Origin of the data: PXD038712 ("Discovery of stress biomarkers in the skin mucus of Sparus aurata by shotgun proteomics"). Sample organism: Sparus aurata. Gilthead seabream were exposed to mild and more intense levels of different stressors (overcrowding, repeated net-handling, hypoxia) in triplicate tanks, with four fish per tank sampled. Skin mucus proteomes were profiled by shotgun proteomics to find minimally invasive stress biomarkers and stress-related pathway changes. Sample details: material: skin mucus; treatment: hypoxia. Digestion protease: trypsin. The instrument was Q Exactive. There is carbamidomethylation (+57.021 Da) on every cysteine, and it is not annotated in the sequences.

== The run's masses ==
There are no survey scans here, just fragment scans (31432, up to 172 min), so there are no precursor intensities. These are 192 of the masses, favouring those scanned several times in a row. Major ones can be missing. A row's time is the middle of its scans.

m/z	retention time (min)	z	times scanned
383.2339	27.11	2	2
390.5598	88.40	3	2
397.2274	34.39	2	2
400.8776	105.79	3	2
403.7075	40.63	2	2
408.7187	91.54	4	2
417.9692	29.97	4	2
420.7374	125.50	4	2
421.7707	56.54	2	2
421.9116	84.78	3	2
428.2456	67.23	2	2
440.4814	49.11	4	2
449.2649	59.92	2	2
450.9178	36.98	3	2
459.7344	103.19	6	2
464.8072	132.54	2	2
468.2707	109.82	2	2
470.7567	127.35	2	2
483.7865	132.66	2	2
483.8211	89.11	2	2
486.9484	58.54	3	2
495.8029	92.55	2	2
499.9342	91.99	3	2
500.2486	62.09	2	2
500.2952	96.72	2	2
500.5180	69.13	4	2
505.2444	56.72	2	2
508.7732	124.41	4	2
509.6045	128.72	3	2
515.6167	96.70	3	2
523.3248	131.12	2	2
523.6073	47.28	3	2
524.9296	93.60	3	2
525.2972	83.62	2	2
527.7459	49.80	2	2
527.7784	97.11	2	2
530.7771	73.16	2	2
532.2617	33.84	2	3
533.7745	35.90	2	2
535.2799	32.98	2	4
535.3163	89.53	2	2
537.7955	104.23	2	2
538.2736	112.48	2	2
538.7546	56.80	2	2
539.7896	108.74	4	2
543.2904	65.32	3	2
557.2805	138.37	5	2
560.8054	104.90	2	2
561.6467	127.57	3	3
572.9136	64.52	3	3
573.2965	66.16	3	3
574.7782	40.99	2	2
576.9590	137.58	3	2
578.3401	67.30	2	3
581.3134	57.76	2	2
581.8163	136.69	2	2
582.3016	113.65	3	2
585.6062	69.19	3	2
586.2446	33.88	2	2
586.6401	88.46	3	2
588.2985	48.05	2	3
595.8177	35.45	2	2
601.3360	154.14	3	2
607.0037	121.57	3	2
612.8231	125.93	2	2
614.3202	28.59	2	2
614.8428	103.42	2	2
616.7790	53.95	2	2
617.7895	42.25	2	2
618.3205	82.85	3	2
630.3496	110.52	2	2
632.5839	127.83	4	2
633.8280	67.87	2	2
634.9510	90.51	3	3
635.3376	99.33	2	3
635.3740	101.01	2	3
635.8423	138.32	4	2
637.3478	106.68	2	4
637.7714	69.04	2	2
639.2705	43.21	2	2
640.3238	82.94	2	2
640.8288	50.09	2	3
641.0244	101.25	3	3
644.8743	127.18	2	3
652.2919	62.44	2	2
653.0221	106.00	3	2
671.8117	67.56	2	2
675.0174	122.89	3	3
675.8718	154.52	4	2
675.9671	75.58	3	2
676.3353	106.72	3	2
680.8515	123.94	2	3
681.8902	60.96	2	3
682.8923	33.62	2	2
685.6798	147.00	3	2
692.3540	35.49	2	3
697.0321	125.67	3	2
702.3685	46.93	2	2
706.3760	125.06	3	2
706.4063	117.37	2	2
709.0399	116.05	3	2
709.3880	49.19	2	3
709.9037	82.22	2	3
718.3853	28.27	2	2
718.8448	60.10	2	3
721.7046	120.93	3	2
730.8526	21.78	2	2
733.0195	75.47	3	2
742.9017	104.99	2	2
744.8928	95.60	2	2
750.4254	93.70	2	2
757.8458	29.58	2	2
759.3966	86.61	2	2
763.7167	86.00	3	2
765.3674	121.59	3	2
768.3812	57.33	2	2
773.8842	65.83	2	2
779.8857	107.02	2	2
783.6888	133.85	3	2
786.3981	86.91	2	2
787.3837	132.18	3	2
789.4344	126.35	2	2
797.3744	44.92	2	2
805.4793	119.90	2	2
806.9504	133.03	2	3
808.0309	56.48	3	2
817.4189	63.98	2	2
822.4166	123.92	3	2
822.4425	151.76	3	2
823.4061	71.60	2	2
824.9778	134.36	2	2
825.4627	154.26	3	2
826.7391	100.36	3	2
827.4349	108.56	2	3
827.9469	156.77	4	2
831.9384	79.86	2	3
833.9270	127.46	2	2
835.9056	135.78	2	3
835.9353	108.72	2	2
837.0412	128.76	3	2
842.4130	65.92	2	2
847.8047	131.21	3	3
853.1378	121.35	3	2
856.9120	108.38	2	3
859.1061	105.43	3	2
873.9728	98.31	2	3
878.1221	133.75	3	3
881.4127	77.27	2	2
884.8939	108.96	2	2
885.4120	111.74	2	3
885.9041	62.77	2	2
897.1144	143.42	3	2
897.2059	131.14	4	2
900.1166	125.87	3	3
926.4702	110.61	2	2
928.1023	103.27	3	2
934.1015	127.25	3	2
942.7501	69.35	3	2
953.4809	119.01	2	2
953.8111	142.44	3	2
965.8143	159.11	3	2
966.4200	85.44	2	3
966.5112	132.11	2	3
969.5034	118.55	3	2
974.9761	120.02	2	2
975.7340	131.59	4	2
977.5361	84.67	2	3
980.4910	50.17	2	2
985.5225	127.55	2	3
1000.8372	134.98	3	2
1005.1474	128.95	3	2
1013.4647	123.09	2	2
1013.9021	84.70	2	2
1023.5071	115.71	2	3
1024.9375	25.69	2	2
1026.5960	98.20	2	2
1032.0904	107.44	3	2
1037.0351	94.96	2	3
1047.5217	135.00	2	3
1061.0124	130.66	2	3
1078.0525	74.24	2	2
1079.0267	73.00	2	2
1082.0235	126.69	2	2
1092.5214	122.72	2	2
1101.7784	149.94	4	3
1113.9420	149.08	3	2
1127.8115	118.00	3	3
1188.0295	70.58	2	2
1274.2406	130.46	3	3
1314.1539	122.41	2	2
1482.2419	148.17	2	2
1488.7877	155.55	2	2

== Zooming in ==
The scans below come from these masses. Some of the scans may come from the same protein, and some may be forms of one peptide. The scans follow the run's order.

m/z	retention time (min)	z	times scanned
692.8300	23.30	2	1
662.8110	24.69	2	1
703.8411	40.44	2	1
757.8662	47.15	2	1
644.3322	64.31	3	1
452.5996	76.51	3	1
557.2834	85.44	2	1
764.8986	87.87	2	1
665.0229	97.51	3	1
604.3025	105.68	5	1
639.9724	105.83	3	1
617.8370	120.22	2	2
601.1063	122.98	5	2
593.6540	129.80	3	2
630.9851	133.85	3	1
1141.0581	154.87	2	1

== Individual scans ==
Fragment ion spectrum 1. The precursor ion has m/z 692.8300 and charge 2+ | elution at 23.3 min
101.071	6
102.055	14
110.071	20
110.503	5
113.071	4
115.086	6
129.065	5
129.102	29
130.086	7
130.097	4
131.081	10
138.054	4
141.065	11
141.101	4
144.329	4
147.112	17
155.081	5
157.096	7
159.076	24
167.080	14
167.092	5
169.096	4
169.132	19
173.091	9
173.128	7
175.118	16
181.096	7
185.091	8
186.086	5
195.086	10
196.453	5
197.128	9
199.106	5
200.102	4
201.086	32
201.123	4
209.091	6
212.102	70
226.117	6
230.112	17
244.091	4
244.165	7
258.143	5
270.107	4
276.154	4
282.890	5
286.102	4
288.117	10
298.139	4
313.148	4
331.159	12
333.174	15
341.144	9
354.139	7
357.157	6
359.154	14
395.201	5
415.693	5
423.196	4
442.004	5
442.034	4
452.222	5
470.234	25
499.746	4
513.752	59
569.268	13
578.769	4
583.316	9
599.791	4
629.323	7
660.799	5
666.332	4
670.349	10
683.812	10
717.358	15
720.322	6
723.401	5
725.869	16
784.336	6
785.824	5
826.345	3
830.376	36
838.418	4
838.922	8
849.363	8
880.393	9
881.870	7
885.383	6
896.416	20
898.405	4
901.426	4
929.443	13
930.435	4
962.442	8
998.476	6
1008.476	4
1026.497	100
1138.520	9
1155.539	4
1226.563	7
Peak assignments: 147.112 (y1), 276.154 (y2), 333.174 (y3), 470.234 (y4), 583.316 (y5), 670.349 (y6), 830.376 (y7), 415.693 (y7++), 929.443 (y8), 1026.497 (y9), 513.752 (y9++), 1155.539 (y10), 159.076 (b2), 230.112 (b3), 359.154 (b4), 129.102 (y1-H2O), 130.086 (y1-NH3), 258.143 (y2-H2O), 452.222 (y4-H2O), 1138.520 (y10-NH3), 569.268 (y10-H2O++), 141.065 (b2-H2O), 212.102 (b3-H2O), 341.144 (b4-H2O), 131.081 (a2), 331.159 (a4), 167.092 (internal-HG-CO), 169.132 (internal-PV-CO), 173.091 (internal-AE-CO), 173.128 (internal-SL-CO), 195.086 (internal-HG), 197.128 (internal-PV), 201.086 (internal-AE), 201.123 (internal-SL), 270.107 (internal-SAE-H2O), 288.117 (internal-SAE), 298.139 (internal-AEP), 357.157 (internal-PVC), 395.201 (internal-SLHG), 102.055 (immonium E), 110.071 (immonium H)
ID: ASAEPVCSLHGEK
Confidence: confident
Could also be: none found
Protein: Tripartite motif containing 35-13 (A0A671XWG1)

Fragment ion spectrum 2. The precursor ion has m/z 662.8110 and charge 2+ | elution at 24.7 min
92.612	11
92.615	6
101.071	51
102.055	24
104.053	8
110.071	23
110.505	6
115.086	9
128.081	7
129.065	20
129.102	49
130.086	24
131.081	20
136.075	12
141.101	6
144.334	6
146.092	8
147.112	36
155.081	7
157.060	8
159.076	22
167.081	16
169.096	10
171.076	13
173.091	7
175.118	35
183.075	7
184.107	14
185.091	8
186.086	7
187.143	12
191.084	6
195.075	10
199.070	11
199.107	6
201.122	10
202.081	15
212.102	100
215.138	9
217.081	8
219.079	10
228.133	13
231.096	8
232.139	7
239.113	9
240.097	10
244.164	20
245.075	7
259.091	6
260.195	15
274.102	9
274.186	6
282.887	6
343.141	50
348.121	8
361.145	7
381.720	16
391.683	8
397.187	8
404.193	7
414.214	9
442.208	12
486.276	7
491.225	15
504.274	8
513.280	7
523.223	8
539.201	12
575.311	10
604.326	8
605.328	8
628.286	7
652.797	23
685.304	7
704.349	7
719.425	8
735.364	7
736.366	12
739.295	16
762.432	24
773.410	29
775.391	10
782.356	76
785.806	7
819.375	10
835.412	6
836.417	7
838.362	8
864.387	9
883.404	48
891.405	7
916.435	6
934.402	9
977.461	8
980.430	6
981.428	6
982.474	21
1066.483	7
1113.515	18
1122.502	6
Peak assignments: 147.112 (y1), 244.164 (y2), 404.193 (y3), 491.225 (y4), 628.286 (y5), 685.304 (y6), 782.356 (y7), 391.683 (y7++), 883.404 (y8), 982.474 (y9), 1113.515 (y10), 212.102 (b2), 343.141 (b3), 442.208 (b4), 129.102 (y1-H2O), 130.086 (y1-NH3), 195.075 (b2-NH3), 184.107 (a2), 414.214 (a4), 539.201 (internal-PGHSC), 104.053 (immonium M), 110.071 (immonium H)
ID: PNMVTPGHSCPK
Confidence: confident
Could also be: none found
Protein: Fructose-bisphosphate aldolase B (aldob, P53447)

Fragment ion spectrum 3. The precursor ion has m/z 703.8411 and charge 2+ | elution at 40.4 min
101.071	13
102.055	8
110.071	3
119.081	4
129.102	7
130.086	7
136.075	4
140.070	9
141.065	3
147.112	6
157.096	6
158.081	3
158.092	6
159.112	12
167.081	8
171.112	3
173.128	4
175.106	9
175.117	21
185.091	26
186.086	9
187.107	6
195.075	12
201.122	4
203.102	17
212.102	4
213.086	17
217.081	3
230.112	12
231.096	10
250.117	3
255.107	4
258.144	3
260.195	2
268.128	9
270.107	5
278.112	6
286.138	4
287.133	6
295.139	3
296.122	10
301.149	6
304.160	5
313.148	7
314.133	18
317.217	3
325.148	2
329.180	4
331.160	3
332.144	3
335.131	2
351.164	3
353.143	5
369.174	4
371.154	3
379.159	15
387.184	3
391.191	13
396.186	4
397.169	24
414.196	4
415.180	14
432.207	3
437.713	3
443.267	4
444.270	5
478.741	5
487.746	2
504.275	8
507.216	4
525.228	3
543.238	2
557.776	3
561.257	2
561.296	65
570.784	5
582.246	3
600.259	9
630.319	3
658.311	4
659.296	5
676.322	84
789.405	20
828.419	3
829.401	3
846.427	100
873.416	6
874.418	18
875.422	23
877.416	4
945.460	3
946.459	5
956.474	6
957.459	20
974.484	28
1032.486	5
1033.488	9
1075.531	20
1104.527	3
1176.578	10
Peak assignments: 175.117 (y1), 304.160 (y2), 391.191 (y3), 504.275 (y4), 561.296 (y5), 676.322 (y6), 789.405 (y7), 846.427 (y8), 974.484 (y9), 487.746 (y9++), 1075.531 (y10), 1176.578 (y11), 231.096 (b2), 332.144 (b3), 158.092 (y1-NH3), 287.133 (y2-NH3), 658.311 (y6-H2O), 659.296 (y6-NH3), 828.419 (y8-H2O), 829.401 (y8-NH3), 956.474 (y9-H2O), 957.459 (y9-NH3), 478.741 (y9-H2O++), 213.086 (b2-H2O), 314.133 (b3-H2O), 415.180 (b4-H2O), 543.238 (b5-H2O), 600.259 (b6-H2O), 102.055 (a1), 203.102 (a2), 171.112 (internal-GL), 173.128 (internal-LS-CO), 186.086 (internal-QG), 201.122 (internal-LS), 212.102 (internal-TQ-H2O), 217.081 (internal-SE), 230.112 (internal-TQ), 258.144 (internal-GLS), 286.138 (internal-GLD), 313.148 (internal-TTQ-H2O), 331.160 (internal-TTQ), 387.184 (internal-GLSE), 414.196 (internal-QGLD), 432.207 (internal-TTTQ), 101.071 (immonium Q)
ID: ETTTQGLDGLSER
Confidence: confident
Could also be: none found
Protein: Fructose-bisphosphate aldolase B (aldob, P53447)

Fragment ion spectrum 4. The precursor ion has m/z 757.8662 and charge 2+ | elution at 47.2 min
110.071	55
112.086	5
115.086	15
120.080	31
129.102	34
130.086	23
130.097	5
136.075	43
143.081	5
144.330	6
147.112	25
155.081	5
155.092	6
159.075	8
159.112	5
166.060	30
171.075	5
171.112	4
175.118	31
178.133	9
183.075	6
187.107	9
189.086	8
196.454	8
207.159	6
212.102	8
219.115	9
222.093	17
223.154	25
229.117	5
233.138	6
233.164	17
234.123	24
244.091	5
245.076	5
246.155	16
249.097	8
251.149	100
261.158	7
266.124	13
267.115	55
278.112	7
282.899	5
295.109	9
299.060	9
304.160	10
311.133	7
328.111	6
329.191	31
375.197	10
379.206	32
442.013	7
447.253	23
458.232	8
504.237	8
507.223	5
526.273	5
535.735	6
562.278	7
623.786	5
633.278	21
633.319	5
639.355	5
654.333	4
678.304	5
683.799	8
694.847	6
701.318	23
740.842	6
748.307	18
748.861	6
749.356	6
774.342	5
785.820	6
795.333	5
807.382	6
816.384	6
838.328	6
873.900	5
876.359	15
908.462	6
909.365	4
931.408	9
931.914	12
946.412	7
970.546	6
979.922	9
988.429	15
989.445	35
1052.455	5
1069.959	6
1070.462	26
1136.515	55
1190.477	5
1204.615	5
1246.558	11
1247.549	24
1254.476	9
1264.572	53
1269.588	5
Peak assignments: 175.118 (y1), 246.155 (y2), 375.197 (y3), 504.237 (y4), 633.278 (y5), 748.307 (y6), 876.359 (y7), 989.445 (y8), 1136.515 (y9), 1264.572 (y10), 701.318 (y11++), 251.149 (b2), 379.206 (b3), 526.273 (b4), 639.355 (b5), 1246.558 (y10-H2O), 1247.549 (y10-NH3), 623.786 (y10-H2O++), 233.138 (b2-H2O), 223.154 (a2), 748.861 (p-H2O++), 233.164 (internal-FL-CO), 244.091 (internal-QD), 245.076 (internal-DE), 261.158 (internal-FL), 266.124 (internal-HQ), 110.071 (immonium H), 112.086 (immonium R-NH3), 120.080 (immonium F)
ID: LHQFLQDEEEAR
Confidence: confident
Could also be: none found
Protein: Tripartite motif containing 35-13 (A0A671XWG1)

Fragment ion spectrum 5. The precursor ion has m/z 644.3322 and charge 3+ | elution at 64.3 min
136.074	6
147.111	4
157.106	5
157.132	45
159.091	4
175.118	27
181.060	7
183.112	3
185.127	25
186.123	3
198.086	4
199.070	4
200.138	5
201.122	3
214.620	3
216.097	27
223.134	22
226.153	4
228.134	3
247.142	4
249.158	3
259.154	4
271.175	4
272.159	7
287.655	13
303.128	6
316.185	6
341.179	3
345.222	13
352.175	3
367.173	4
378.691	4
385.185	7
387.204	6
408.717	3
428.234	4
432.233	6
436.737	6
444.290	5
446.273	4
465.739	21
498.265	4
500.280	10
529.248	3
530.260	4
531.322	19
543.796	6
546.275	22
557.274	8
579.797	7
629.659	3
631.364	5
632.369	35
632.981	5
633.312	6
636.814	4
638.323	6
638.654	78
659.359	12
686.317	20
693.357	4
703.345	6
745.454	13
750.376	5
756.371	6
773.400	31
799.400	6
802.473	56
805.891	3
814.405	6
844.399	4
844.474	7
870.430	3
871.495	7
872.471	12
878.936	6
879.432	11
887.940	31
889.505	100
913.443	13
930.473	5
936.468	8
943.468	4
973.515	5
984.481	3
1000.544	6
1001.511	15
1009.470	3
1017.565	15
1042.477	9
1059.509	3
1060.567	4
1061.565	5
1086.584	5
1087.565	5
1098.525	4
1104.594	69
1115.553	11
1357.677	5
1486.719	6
Peak assignments: 175.118 (y1), 223.134 (y3++), 287.655 (y4++), 703.345 (y5), 352.175 (y5++), 408.717 (y6++), 930.473 (y7), 465.739 (y7++), 1059.509 (y8), 530.260 (y8++), 579.797 (y9++), 636.814 (y10++), 693.357 (y11++), 750.376 (y12++), 814.405 (y13++), 887.940 (y14++), 432.233 (b3), 546.275 (b4), 659.359 (b5), 773.400 (b6), 387.204 (b6++), 872.471 (b7), 436.737 (b7++), 1001.511 (b8), 1115.553 (b9), 1357.677 (b11), 1486.719 (b12), 878.936 (b14++), 157.106 (y1-H2O), 428.234 (y3-NH3), 214.620 (y3-NH3++), 557.274 (y4-NH3), 686.317 (y5-NH3), 799.400 (y6-NH3), 913.443 (y7-NH3), 1042.477 (y8-NH3), 805.891 (y13-NH3++), 879.432 (y14-NH3++), 529.248 (b4-NH3), 756.371 (b6-NH3), 378.691 (b6-NH3++), 984.481 (b8-NH3), 1098.525 (b9-NH3), 870.430 (b14-NH3++), 631.364 (a5), 844.474 (a7), 973.515 (a8), 1087.565 (a9), 638.323 (p-H2O+++), 638.654 (p-NH3+++), 200.138 (internal-NI-CO), 228.134 (internal-NI)
ID: RFQNINVENIEENRR
Confidence: confident
Could also be: none found
Protein: Fructose-bisphosphate aldolase B (aldob, P53447)
Probable second peptide in the scan: AISQSGLTSVGIR, 2+, precursor 644.87. Ions: 185.127 (b2), 272.159 (b3), 345.222 (y3), 444.290 (y4), 531.322 (y5), 632.369 (y6), 745.454 (y7), 802.473 (y8), 889.505 (y9), 1017.565 (y10), 1104.594 (y11)

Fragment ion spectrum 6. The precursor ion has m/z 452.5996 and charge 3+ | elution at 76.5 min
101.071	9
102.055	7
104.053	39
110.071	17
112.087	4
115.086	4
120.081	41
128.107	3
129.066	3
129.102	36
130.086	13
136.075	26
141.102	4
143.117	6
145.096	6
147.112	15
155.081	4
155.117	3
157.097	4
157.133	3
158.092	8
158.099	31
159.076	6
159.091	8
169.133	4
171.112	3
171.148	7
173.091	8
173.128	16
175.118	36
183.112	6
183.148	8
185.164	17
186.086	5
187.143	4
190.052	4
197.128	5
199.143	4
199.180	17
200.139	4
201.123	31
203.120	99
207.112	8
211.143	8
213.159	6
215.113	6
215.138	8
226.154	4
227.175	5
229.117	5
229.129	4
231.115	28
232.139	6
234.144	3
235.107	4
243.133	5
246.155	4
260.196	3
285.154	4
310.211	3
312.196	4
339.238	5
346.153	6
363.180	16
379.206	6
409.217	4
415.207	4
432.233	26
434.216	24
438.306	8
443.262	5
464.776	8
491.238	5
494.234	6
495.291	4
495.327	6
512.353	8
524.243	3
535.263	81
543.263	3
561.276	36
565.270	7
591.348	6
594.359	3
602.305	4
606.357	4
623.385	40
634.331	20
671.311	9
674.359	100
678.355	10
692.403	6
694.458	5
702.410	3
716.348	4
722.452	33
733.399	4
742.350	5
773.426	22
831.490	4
Peak assignments: 175.118 (y1), 232.139 (y2), 363.180 (y3), 434.216 (y4), 535.263 (y5), 634.331 (y6), 733.399 (y7), 226.154 (b2), 339.238 (b3), 438.306 (b4), 495.327 (b5), 623.385 (b6), 312.196 (b6++), 722.452 (b7), 158.092 (y1-NH3), 215.113 (y2-NH3), 346.153 (y3-NH3), 211.143 (b4-NH3++), 606.357 (b6-NH3), 694.458 (a7), 285.154 (internal-VGQ), 310.211 (internal-PIV), 495.291 (internal-PIVGQ), 594.359 (internal-PIVGQV), 101.071 (immonium Q), 104.053 (immonium M), 112.087 (immonium R-NH3)
ID: KPIVGQVVTAMGR
Confidence: confident
Could also be: none found
Protein: Paxillin (PXN, A0A671UFL9)

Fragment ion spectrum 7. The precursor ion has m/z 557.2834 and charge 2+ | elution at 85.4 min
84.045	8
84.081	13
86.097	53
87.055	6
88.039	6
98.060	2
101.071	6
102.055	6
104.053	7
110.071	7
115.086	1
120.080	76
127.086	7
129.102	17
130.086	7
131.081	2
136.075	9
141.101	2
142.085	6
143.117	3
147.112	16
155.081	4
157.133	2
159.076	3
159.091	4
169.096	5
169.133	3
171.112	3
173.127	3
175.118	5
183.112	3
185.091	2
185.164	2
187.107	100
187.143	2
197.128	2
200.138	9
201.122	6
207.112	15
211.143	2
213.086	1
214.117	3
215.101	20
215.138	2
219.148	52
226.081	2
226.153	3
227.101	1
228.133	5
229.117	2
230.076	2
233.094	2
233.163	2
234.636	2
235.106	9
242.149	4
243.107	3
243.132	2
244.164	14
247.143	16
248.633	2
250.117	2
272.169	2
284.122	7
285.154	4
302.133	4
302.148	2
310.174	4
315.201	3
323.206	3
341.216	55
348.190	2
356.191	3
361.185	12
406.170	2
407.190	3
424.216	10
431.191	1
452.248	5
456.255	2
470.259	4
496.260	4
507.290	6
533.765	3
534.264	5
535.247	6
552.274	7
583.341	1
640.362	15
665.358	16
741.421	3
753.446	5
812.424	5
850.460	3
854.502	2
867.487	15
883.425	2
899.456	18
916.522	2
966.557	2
Peak assignments: 147.112 (y1), 310.174 (y2), 424.216 (y3), 552.274 (y4), 665.358 (y5), 812.424 (y6), 899.456 (y7), 215.101 (b2), 302.133 (b3), 129.102 (y1-H2O), 130.086 (y1-NH3), 407.190 (y3-NH3), 534.264 (y4-H2O), 535.247 (y4-NH3), 284.122 (b3-H2O), 431.191 (b4-H2O), 88.039 (a1), 187.107 (a2), 207.112 (internal-SF-CO), 235.106 (internal-SF), 242.149 (internal-LQ), 243.107 (internal-QN), 348.190 (internal-SFL), 356.191 (internal-LQN), 406.170 (internal-QNY), 84.045 (immonium Q-NH3), 84.081 (immonium K-NH3), 86.097 (immonium L/I), 87.055 (immonium N), 101.071 (immonium Q), 120.080 (immonium F), 136.075 (immonium Y)
ID: DVSFLQNYK
Confidence: confident
Could also be: none found
Protein: Tripartite motif containing 35-13 (A0A671XWG1)
Probable second peptide in the scan: FVNLGIEPPK, 2+, precursor 557.32. Ions: 244.164 (y2), 247.143 (b2), 341.216 (y3), 361.185 (b3), 470.259 (y4), 583.341 (y5), 640.362 (y6), 753.446 (y7), 867.487 (y8), 966.557 (y9)

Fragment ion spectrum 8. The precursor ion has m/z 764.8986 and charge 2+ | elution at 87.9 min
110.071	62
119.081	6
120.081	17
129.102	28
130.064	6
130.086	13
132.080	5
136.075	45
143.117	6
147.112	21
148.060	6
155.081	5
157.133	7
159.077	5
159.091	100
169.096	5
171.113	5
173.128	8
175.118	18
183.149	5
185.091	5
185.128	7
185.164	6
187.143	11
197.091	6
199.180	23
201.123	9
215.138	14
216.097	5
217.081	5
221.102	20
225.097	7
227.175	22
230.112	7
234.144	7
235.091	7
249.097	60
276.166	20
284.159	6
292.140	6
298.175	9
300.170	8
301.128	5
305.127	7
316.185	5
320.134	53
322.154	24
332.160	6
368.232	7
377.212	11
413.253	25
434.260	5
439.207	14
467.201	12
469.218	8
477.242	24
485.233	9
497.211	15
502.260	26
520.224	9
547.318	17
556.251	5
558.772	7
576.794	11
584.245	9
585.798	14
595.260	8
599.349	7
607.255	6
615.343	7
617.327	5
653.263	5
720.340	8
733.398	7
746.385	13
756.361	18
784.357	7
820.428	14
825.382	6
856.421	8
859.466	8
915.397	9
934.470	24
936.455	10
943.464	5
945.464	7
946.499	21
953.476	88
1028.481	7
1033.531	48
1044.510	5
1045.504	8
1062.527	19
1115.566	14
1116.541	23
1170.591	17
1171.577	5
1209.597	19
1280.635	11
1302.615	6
Peak assignments: 147.112 (y1), 234.144 (y2), 434.260 (y4), 856.421 (y8), 953.476 (y9), 477.242 (y9++), 1116.541 (y10), 558.772 (y10++), 1302.615 (y11), 227.175 (b2), 413.253 (b3), 129.102 (y1-H2O), 130.086 (y1-NH3), 936.455 (y9-NH3), 199.180 (a2), 520.224 (internal-PGNNH), 607.255 (internal-PGNNHS), 110.071 (immonium H), 136.075 (immonium Y), 159.091 (immonium W)
ID: LLWYPGNNHSLSK
Confidence: confident
Could also be: none found
Protein: Acylamino-acid-releasing enzyme (apeh, A0A671UUJ9)

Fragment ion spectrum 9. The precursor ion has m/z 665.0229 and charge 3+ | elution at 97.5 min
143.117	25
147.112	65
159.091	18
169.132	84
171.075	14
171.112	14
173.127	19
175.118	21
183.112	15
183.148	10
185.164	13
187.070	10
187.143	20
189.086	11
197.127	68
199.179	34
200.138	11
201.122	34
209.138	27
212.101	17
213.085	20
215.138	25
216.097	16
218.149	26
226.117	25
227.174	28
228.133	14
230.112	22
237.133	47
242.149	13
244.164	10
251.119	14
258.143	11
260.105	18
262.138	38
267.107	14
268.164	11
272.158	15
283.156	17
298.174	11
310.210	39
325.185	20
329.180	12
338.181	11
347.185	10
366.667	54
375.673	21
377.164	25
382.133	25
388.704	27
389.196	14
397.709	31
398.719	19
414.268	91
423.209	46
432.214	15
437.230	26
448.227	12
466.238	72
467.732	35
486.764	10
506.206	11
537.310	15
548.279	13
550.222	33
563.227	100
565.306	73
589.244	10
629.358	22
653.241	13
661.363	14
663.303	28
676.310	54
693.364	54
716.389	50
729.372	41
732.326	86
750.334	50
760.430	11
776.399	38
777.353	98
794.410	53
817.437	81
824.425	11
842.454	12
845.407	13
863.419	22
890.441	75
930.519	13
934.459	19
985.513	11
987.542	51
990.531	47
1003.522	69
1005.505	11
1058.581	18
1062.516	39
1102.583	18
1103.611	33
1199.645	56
Peak assignments: 147.112 (y1), 262.138 (y2), 377.164 (y3), 189.086 (y3++), 506.206 (y4), 563.227 (y5), 676.310 (y6), 777.353 (y7), 890.441 (y8), 1003.522 (y9), 1102.583 (y10), 1199.645 (y11), 237.133 (b2), 338.181 (b3), 466.238 (b4), 565.306 (b5), 283.156 (b5++), 693.364 (b6), 347.185 (b6++), 794.410 (b7), 397.709 (b7++), 990.531 (b9), 1103.611 (b10), 985.513 (y9-H2O), 448.227 (b4-H2O), 548.279 (b5-NH3), 776.399 (b7-H2O), 388.704 (b7-H2O++), 389.196 (b7-NH3++), 437.230 (b8-H2O++), 486.764 (b9-H2O++), 209.138 (a2), 537.310 (a5), 143.117 (internal-LG-CO), 169.132 (internal-PV-CO), 171.112 (internal-LG), 173.127 (internal-VT-CO), 183.112 (internal-VT-H2O), 187.070 (internal-GE), 187.143 (internal-LT-CO), 197.127 (internal-PV), 199.179 (internal-LL-CO), 200.138 (internal-QV-CO), 201.122 (internal-VT), 212.101 (internal-TQ-H2O), 215.138 (internal-LT), 227.174 (internal-LL), 228.133 (internal-QV), 230.112 (internal-TQ), 272.158 (internal-TLG), 298.174 (internal-TPV), 310.210 (internal-PVL), 329.180 (internal-VTQ)
ID: HVTQVQTPVLLTLGEDDK
Confidence: confident
Could also be: none found
Protein: Acylamino-acid-releasing enzyme (apeh, A0A671UUJ9)

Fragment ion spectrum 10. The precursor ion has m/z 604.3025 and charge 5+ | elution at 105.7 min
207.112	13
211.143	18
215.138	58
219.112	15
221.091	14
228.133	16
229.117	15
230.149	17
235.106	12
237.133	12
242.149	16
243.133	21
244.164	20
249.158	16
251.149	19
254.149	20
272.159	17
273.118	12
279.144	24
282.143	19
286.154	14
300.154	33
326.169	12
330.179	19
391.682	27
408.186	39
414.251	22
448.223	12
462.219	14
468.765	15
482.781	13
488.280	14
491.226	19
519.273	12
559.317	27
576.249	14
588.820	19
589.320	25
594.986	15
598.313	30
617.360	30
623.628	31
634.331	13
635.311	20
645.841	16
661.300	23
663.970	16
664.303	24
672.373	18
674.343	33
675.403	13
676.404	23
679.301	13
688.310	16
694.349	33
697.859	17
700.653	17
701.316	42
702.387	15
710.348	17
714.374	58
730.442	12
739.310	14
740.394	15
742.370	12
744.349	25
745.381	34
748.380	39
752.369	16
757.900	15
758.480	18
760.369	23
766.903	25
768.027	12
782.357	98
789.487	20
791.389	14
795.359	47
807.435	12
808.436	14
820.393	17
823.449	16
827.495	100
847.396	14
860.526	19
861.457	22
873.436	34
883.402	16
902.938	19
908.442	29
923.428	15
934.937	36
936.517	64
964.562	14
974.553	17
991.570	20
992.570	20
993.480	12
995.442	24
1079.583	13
Relative to scan 2, this peptide measures about 1692.87 Da heavier. Shared peaks include scan 2's y2, y4, y7, y7++ and y8.
Peak assignments: 244.164 (y2), 491.226 (y4), 782.357 (y7), 391.682 (y7++), 883.402 (y8), 791.389 (y14++), 272.159 (b3), 661.300 (b6), 760.369 (b7), 923.428 (b8), 462.219 (b8++), 254.149 (b3-H2O)
ID: ALSDHHVYLEGTLLKPNM(ox)VTPGHSCPK
Confidence: fairly confident
Could also be: none found
Protein: Fructose-bisphosphate aldolase B (aldob, P53447)

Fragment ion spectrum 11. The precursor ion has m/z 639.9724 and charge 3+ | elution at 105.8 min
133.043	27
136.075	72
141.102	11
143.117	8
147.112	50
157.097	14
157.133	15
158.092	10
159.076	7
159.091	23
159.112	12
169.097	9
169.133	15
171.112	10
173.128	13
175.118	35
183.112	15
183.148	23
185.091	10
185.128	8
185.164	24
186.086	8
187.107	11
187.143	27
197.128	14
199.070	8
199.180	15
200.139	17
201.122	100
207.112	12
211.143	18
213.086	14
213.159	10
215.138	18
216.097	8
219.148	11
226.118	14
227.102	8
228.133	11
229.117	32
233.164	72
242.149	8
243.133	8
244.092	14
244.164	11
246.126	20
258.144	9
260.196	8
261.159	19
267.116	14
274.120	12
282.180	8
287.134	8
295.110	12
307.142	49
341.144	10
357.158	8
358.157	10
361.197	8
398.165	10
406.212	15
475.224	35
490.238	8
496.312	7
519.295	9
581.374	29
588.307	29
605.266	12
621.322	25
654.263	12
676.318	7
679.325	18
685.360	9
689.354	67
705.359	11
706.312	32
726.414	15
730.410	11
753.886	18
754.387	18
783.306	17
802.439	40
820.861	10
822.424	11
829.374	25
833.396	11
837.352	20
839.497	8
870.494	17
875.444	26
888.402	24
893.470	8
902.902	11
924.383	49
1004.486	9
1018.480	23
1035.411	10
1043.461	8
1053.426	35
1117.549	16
Peak assignments: 147.112 (y1), 307.142 (y2), 406.212 (y3), 519.295 (y4), 679.325 (y5), 875.444 (y7), 1004.486 (y8), 829.374 (y13++), 902.902 (y14++), 261.159 (b2), 1043.461 (b8), 820.861 (y13-NH3++), 233.164 (a2), 133.043 (immonium C(cam))
ID: LFCLDHQEPVCLVCK
Confidence: confident
Could also be: none found
Protein: Tripartite motif containing 35-13 (A0A671XWG1)

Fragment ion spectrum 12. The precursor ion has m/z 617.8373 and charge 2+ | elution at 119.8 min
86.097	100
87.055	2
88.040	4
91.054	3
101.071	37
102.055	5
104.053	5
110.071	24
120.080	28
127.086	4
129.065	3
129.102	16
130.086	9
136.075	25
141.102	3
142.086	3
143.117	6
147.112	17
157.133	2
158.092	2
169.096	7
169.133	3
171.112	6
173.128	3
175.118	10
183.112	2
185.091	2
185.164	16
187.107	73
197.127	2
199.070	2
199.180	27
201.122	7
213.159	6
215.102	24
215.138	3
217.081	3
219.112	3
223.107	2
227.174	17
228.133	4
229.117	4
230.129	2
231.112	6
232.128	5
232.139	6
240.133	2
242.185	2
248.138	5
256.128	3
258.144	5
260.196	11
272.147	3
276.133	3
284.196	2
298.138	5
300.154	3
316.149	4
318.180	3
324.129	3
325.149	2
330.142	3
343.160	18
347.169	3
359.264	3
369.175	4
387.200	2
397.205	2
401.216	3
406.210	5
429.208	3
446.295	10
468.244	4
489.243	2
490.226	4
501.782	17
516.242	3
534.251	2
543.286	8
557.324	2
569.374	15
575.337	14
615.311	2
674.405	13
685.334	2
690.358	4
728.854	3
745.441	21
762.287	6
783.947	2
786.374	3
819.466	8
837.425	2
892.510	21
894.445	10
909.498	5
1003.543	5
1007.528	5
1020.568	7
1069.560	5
Peak assignments: 147.112 (y1), 260.196 (y2), 359.264 (y3), 446.295 (y4), 575.337 (y5), 674.405 (y6), 745.441 (y7), 892.510 (y8), 1020.568 (y9), 215.102 (b2), 343.160 (b3), 490.226 (b4), 129.102 (y1-H2O), 130.086 (y1-NH3), 242.185 (y2-H2O), 557.324 (y5-H2O), 1003.543 (y9-NH3), 501.782 (y9-H2O++), 325.149 (b3-H2O), 88.040 (a1), 187.107 (a2), 143.117 (internal-AV-CO), 171.112 (internal-AV), 185.164 (internal-VL-CO), 199.070 (internal-ES-H2O), 201.122 (internal-VE-CO), 213.159 (internal-VL), 217.081 (internal-ES), 219.112 (internal-FA), 228.133 (internal-VQ), 229.117 (internal-VE), 248.138 (internal-QF-CO), 276.133 (internal-QF), 298.138 (internal-VES-H2O), 300.154 (internal-AVE), 316.149 (internal-VES), 318.180 (internal-FAV), 347.169 (internal-QFA), 86.097 (immonium L/I), 101.071 (immonium Q), 102.055 (immonium E), 120.080 (immonium F)
ID: DVQFAVESVLK
Confidence: confident
Could also be: none found
Protein: Acylamino-acid-releasing enzyme (apeh, A0A671UUJ9)

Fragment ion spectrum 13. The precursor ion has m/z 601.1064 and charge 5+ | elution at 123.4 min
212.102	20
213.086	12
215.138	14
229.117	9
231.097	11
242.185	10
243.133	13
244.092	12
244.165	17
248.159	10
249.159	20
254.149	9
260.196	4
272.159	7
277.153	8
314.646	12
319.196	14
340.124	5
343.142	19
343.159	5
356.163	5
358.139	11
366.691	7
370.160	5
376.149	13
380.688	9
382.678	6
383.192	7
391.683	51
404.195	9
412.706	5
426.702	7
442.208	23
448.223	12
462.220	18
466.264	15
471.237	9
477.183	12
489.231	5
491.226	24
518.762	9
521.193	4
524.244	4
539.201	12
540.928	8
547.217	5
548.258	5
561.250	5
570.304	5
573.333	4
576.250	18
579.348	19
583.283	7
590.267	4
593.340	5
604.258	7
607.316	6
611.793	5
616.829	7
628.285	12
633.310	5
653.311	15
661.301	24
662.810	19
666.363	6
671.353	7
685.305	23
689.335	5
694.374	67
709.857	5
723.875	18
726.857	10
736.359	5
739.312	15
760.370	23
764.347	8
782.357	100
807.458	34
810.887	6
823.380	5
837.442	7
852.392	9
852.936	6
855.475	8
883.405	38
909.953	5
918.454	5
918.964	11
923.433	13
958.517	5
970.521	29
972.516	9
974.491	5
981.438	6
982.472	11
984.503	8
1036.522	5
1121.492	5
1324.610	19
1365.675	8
Relative to scan 10, this peptide measures about 15.98 Da lighter. Shared peaks include scan 10's b7, b8, b8++, y2, y4, y7, y7++ and y8.
Peak assignments: 244.165 (y2), 404.195 (y3), 491.226 (y4), 628.285 (y5), 314.646 (y5++), 685.305 (y6), 343.159 (y6++), 782.357 (y7), 391.683 (y7++), 883.405 (y8), 442.208 (y8++), 982.472 (y9), 1324.610 (y12), 662.810 (y12++), 726.857 (y13++), 918.964 (y17++), 1365.675 (y24++), 272.159 (b3), 524.244 (b5), 661.301 (b6), 760.370 (b7), 380.688 (b7++), 923.433 (b8), 462.220 (b8++), 1036.522 (b9), 518.762 (b9++), 583.283 (b10++), 611.793 (b11++), 764.347 (y7-H2O), 382.678 (y7-H2O++), 548.258 (y10-H2O++), 974.491 (y18-H2O++), 254.149 (b3-H2O), 653.311 (b12-H2O++), 709.857 (b13-H2O++), 633.310 (a6), 212.102 (internal-PN), 215.138 (internal-TL), 242.185 (internal-LK), 243.133 (internal-LE), 249.159 (internal-YL-CO), 277.153 (internal-YL), 340.124 (internal-SDH), 343.142 (internal-PNM), 471.237 (internal-KPNM), 477.183 (internal-SDHH), 539.201 (internal-PGHSC)
ID: ALSDHHVYLEGTLLKPNMVTPGHSCPK
Confidence: confident
Could also be: none found
Protein: Fructose-bisphosphate aldolase B (aldob, P53447)

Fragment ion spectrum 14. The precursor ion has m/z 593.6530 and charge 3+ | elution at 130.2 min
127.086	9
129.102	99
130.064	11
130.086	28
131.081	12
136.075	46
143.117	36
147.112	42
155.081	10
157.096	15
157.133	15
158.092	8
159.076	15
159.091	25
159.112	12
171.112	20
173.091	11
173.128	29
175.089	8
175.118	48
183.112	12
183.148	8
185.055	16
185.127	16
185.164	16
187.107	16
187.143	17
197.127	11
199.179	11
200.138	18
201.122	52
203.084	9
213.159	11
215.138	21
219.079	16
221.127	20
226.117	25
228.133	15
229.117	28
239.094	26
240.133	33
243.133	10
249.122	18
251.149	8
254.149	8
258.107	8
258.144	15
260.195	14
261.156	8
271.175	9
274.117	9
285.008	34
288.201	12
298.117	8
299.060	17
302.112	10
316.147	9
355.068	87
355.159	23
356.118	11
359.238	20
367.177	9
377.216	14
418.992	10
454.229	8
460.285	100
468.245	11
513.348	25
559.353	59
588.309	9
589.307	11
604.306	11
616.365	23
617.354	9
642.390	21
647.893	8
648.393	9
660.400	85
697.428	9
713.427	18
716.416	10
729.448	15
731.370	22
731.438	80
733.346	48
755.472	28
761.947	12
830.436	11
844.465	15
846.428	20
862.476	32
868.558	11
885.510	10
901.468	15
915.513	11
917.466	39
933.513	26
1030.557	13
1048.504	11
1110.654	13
Peak assignments: 175.118 (y1), 288.201 (y2), 359.238 (y3), 460.285 (y4), 559.353 (y5), 660.400 (y6), 731.438 (y7), 862.476 (y8), 933.513 (y9), 604.306 (b5), 733.346 (b6), 367.177 (b6++), 846.428 (b7), 917.466 (b8), 1048.504 (b9), 158.092 (y1-NH3), 271.175 (y2-NH3), 642.390 (y6-H2O), 713.427 (y7-H2O), 844.465 (y8-H2O), 355.159 (internal-PQE), 468.245 (internal-PQEI), 136.075 (immonium Y)
ID: KYSPQEIAMATVTALR
Confidence: fairly confident
Could also be: none found
Protein: Fructose-bisphosphate aldolase (ALDOA, A0A671VEZ0)
Probable second peptide in the scan: ASVEVALNQLLEPIRK, 3+, precursor 594.02. Ions: 147.112 (y1), 159.076 (b2), 258.144 (b3), 513.348 (y4), 755.472 (y6), 868.558 (y7), 1110.654 (y9)

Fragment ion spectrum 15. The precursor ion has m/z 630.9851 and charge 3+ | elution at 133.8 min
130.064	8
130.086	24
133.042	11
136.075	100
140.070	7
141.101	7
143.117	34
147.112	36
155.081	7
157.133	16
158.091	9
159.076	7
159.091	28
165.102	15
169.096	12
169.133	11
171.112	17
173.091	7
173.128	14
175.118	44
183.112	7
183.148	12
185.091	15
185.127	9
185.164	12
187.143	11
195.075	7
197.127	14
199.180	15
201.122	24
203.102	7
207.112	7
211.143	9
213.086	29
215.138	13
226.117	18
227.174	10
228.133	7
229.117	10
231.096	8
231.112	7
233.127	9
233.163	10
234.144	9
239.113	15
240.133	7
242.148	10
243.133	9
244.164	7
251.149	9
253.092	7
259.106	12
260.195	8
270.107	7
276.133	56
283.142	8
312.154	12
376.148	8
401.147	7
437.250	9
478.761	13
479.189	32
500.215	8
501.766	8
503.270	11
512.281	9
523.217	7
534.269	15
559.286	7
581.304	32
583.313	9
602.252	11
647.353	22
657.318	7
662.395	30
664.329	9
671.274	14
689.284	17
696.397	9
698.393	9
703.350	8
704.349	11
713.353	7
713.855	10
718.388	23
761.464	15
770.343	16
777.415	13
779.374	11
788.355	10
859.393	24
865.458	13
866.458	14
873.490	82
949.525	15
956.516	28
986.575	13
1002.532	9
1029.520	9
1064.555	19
Peak assignments: 147.112 (y1), 512.281 (y4), 583.313 (y5), 696.397 (y6), 956.516 (y8), 478.761 (y8++), 239.113 (b2), 602.252 (b5), 689.284 (b6), 788.355 (b7), 130.086 (y1-NH3), 671.274 (b6-H2O), 770.343 (b7-H2O), 136.075 (immonium Y)
ID: HTFTDSVFPYIAHLDK
Confidence: confident
Could also be: none found
Protein: Tripartite motif containing 35-13 (A0A671XWG1)

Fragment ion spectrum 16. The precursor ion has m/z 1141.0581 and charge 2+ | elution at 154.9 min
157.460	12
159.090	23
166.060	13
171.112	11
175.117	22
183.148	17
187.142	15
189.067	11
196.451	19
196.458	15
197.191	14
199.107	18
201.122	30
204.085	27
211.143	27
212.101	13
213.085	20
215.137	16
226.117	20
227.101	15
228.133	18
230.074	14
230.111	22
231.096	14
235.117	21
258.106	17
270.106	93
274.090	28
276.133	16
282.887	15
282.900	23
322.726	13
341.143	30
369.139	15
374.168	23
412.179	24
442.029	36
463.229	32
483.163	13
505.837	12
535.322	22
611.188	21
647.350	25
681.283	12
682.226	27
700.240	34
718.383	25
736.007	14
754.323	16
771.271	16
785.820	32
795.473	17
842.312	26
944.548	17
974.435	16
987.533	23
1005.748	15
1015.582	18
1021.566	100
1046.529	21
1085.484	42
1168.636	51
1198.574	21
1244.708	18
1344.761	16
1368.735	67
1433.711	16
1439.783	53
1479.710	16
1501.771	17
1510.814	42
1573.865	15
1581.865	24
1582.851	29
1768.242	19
Peak assignments: 535.322 (y5), 795.473 (y7), 1021.566 (y9), 1168.636 (y10), 1439.783 (y13), 1510.814 (y14), 1581.865 (y15), 700.240 (b7), 771.271 (b8), 842.312 (b9), 611.188 (b6-H2O), 682.226 (b7-H2O), 212.101 (internal-AAS-H2O), 230.111 (internal-AAS), 258.106 (internal-DAA), 270.106 (internal-DPG), 276.133 (internal-GAF), 341.143 (internal-PGDA), 374.168 (internal-FPE), 412.179 (internal-PGDAA)
ID: EDDPGDAAAASLFPEFLGAFLK
Confidence: fairly confident
Could also be: none found
Protein: Nuclear pore complex protein (NUP107, A0A671YE22)

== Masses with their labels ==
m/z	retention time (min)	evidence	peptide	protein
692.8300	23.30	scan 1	ASAEPVCSLHGEK	Tripartite motif containing 35-13 (A0A671XWG1)
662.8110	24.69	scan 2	PNMVTPGHSCPK	aldob
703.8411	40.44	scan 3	ETTTQGLDGLSER	aldob
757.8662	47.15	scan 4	LHQFLQDEEEAR	Tripartite motif containing 35-13 (A0A671XWG1)
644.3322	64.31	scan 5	RFQNINVENIEENRR	aldob
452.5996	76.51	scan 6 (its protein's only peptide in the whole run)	KPIVGQVVTAMGR	PXN (rests on one peptide)
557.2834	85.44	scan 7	DVSFLQNYK	Tripartite motif containing 35-13 (A0A671XWG1)
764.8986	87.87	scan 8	LLWYPGNNHSLSK	apeh
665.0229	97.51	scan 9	HVTQVQTPVLLTLGEDDK	apeh
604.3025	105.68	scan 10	ALSDHHVYLEGTLLKPNM(ox)VTPGHSCPK	aldob
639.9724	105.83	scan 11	LFCLDHQEPVCLVCK	Tripartite motif containing 35-13 (A0A671XWG1)
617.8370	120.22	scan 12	DVQFAVESVLK	apeh
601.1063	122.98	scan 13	ALSDHHVYLEGTLLKPNMVTPGHSCPK	aldob
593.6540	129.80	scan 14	KYSPQEIAMATVTALR	ALDOA
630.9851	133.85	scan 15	HTFTDSVFPYIAHLDK	Tripartite motif containing 35-13 (A0A671XWG1)
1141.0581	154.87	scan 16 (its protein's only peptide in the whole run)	EDDPGDAAAASLFPEFLGAFLK	NUP107 (rests on one peptide)

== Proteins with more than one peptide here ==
- Scans 1, 4, 7, 11 and 15: 5 peptides of Tripartite motif containing 35-13 (A0A671XWG1). These scans cover residues 80-92, 95-109, 179-190, 234-242 and 431-446 of its 473 residues.
- Scans 2, 3, 5, 10 and 13: 4 peptides of Fructose-bisphosphate aldolase B (aldob, P53447). These scans cover residues 43-57, 122-134 and 216-242 of its 364 residues.
- Scans 8, 9 and 12: 3 peptides of Acylamino-acid-releasing enzyme (apeh, A0A671UUJ9). These scans cover residues 560-570, 657-674 and 697-709 of its 730 residues.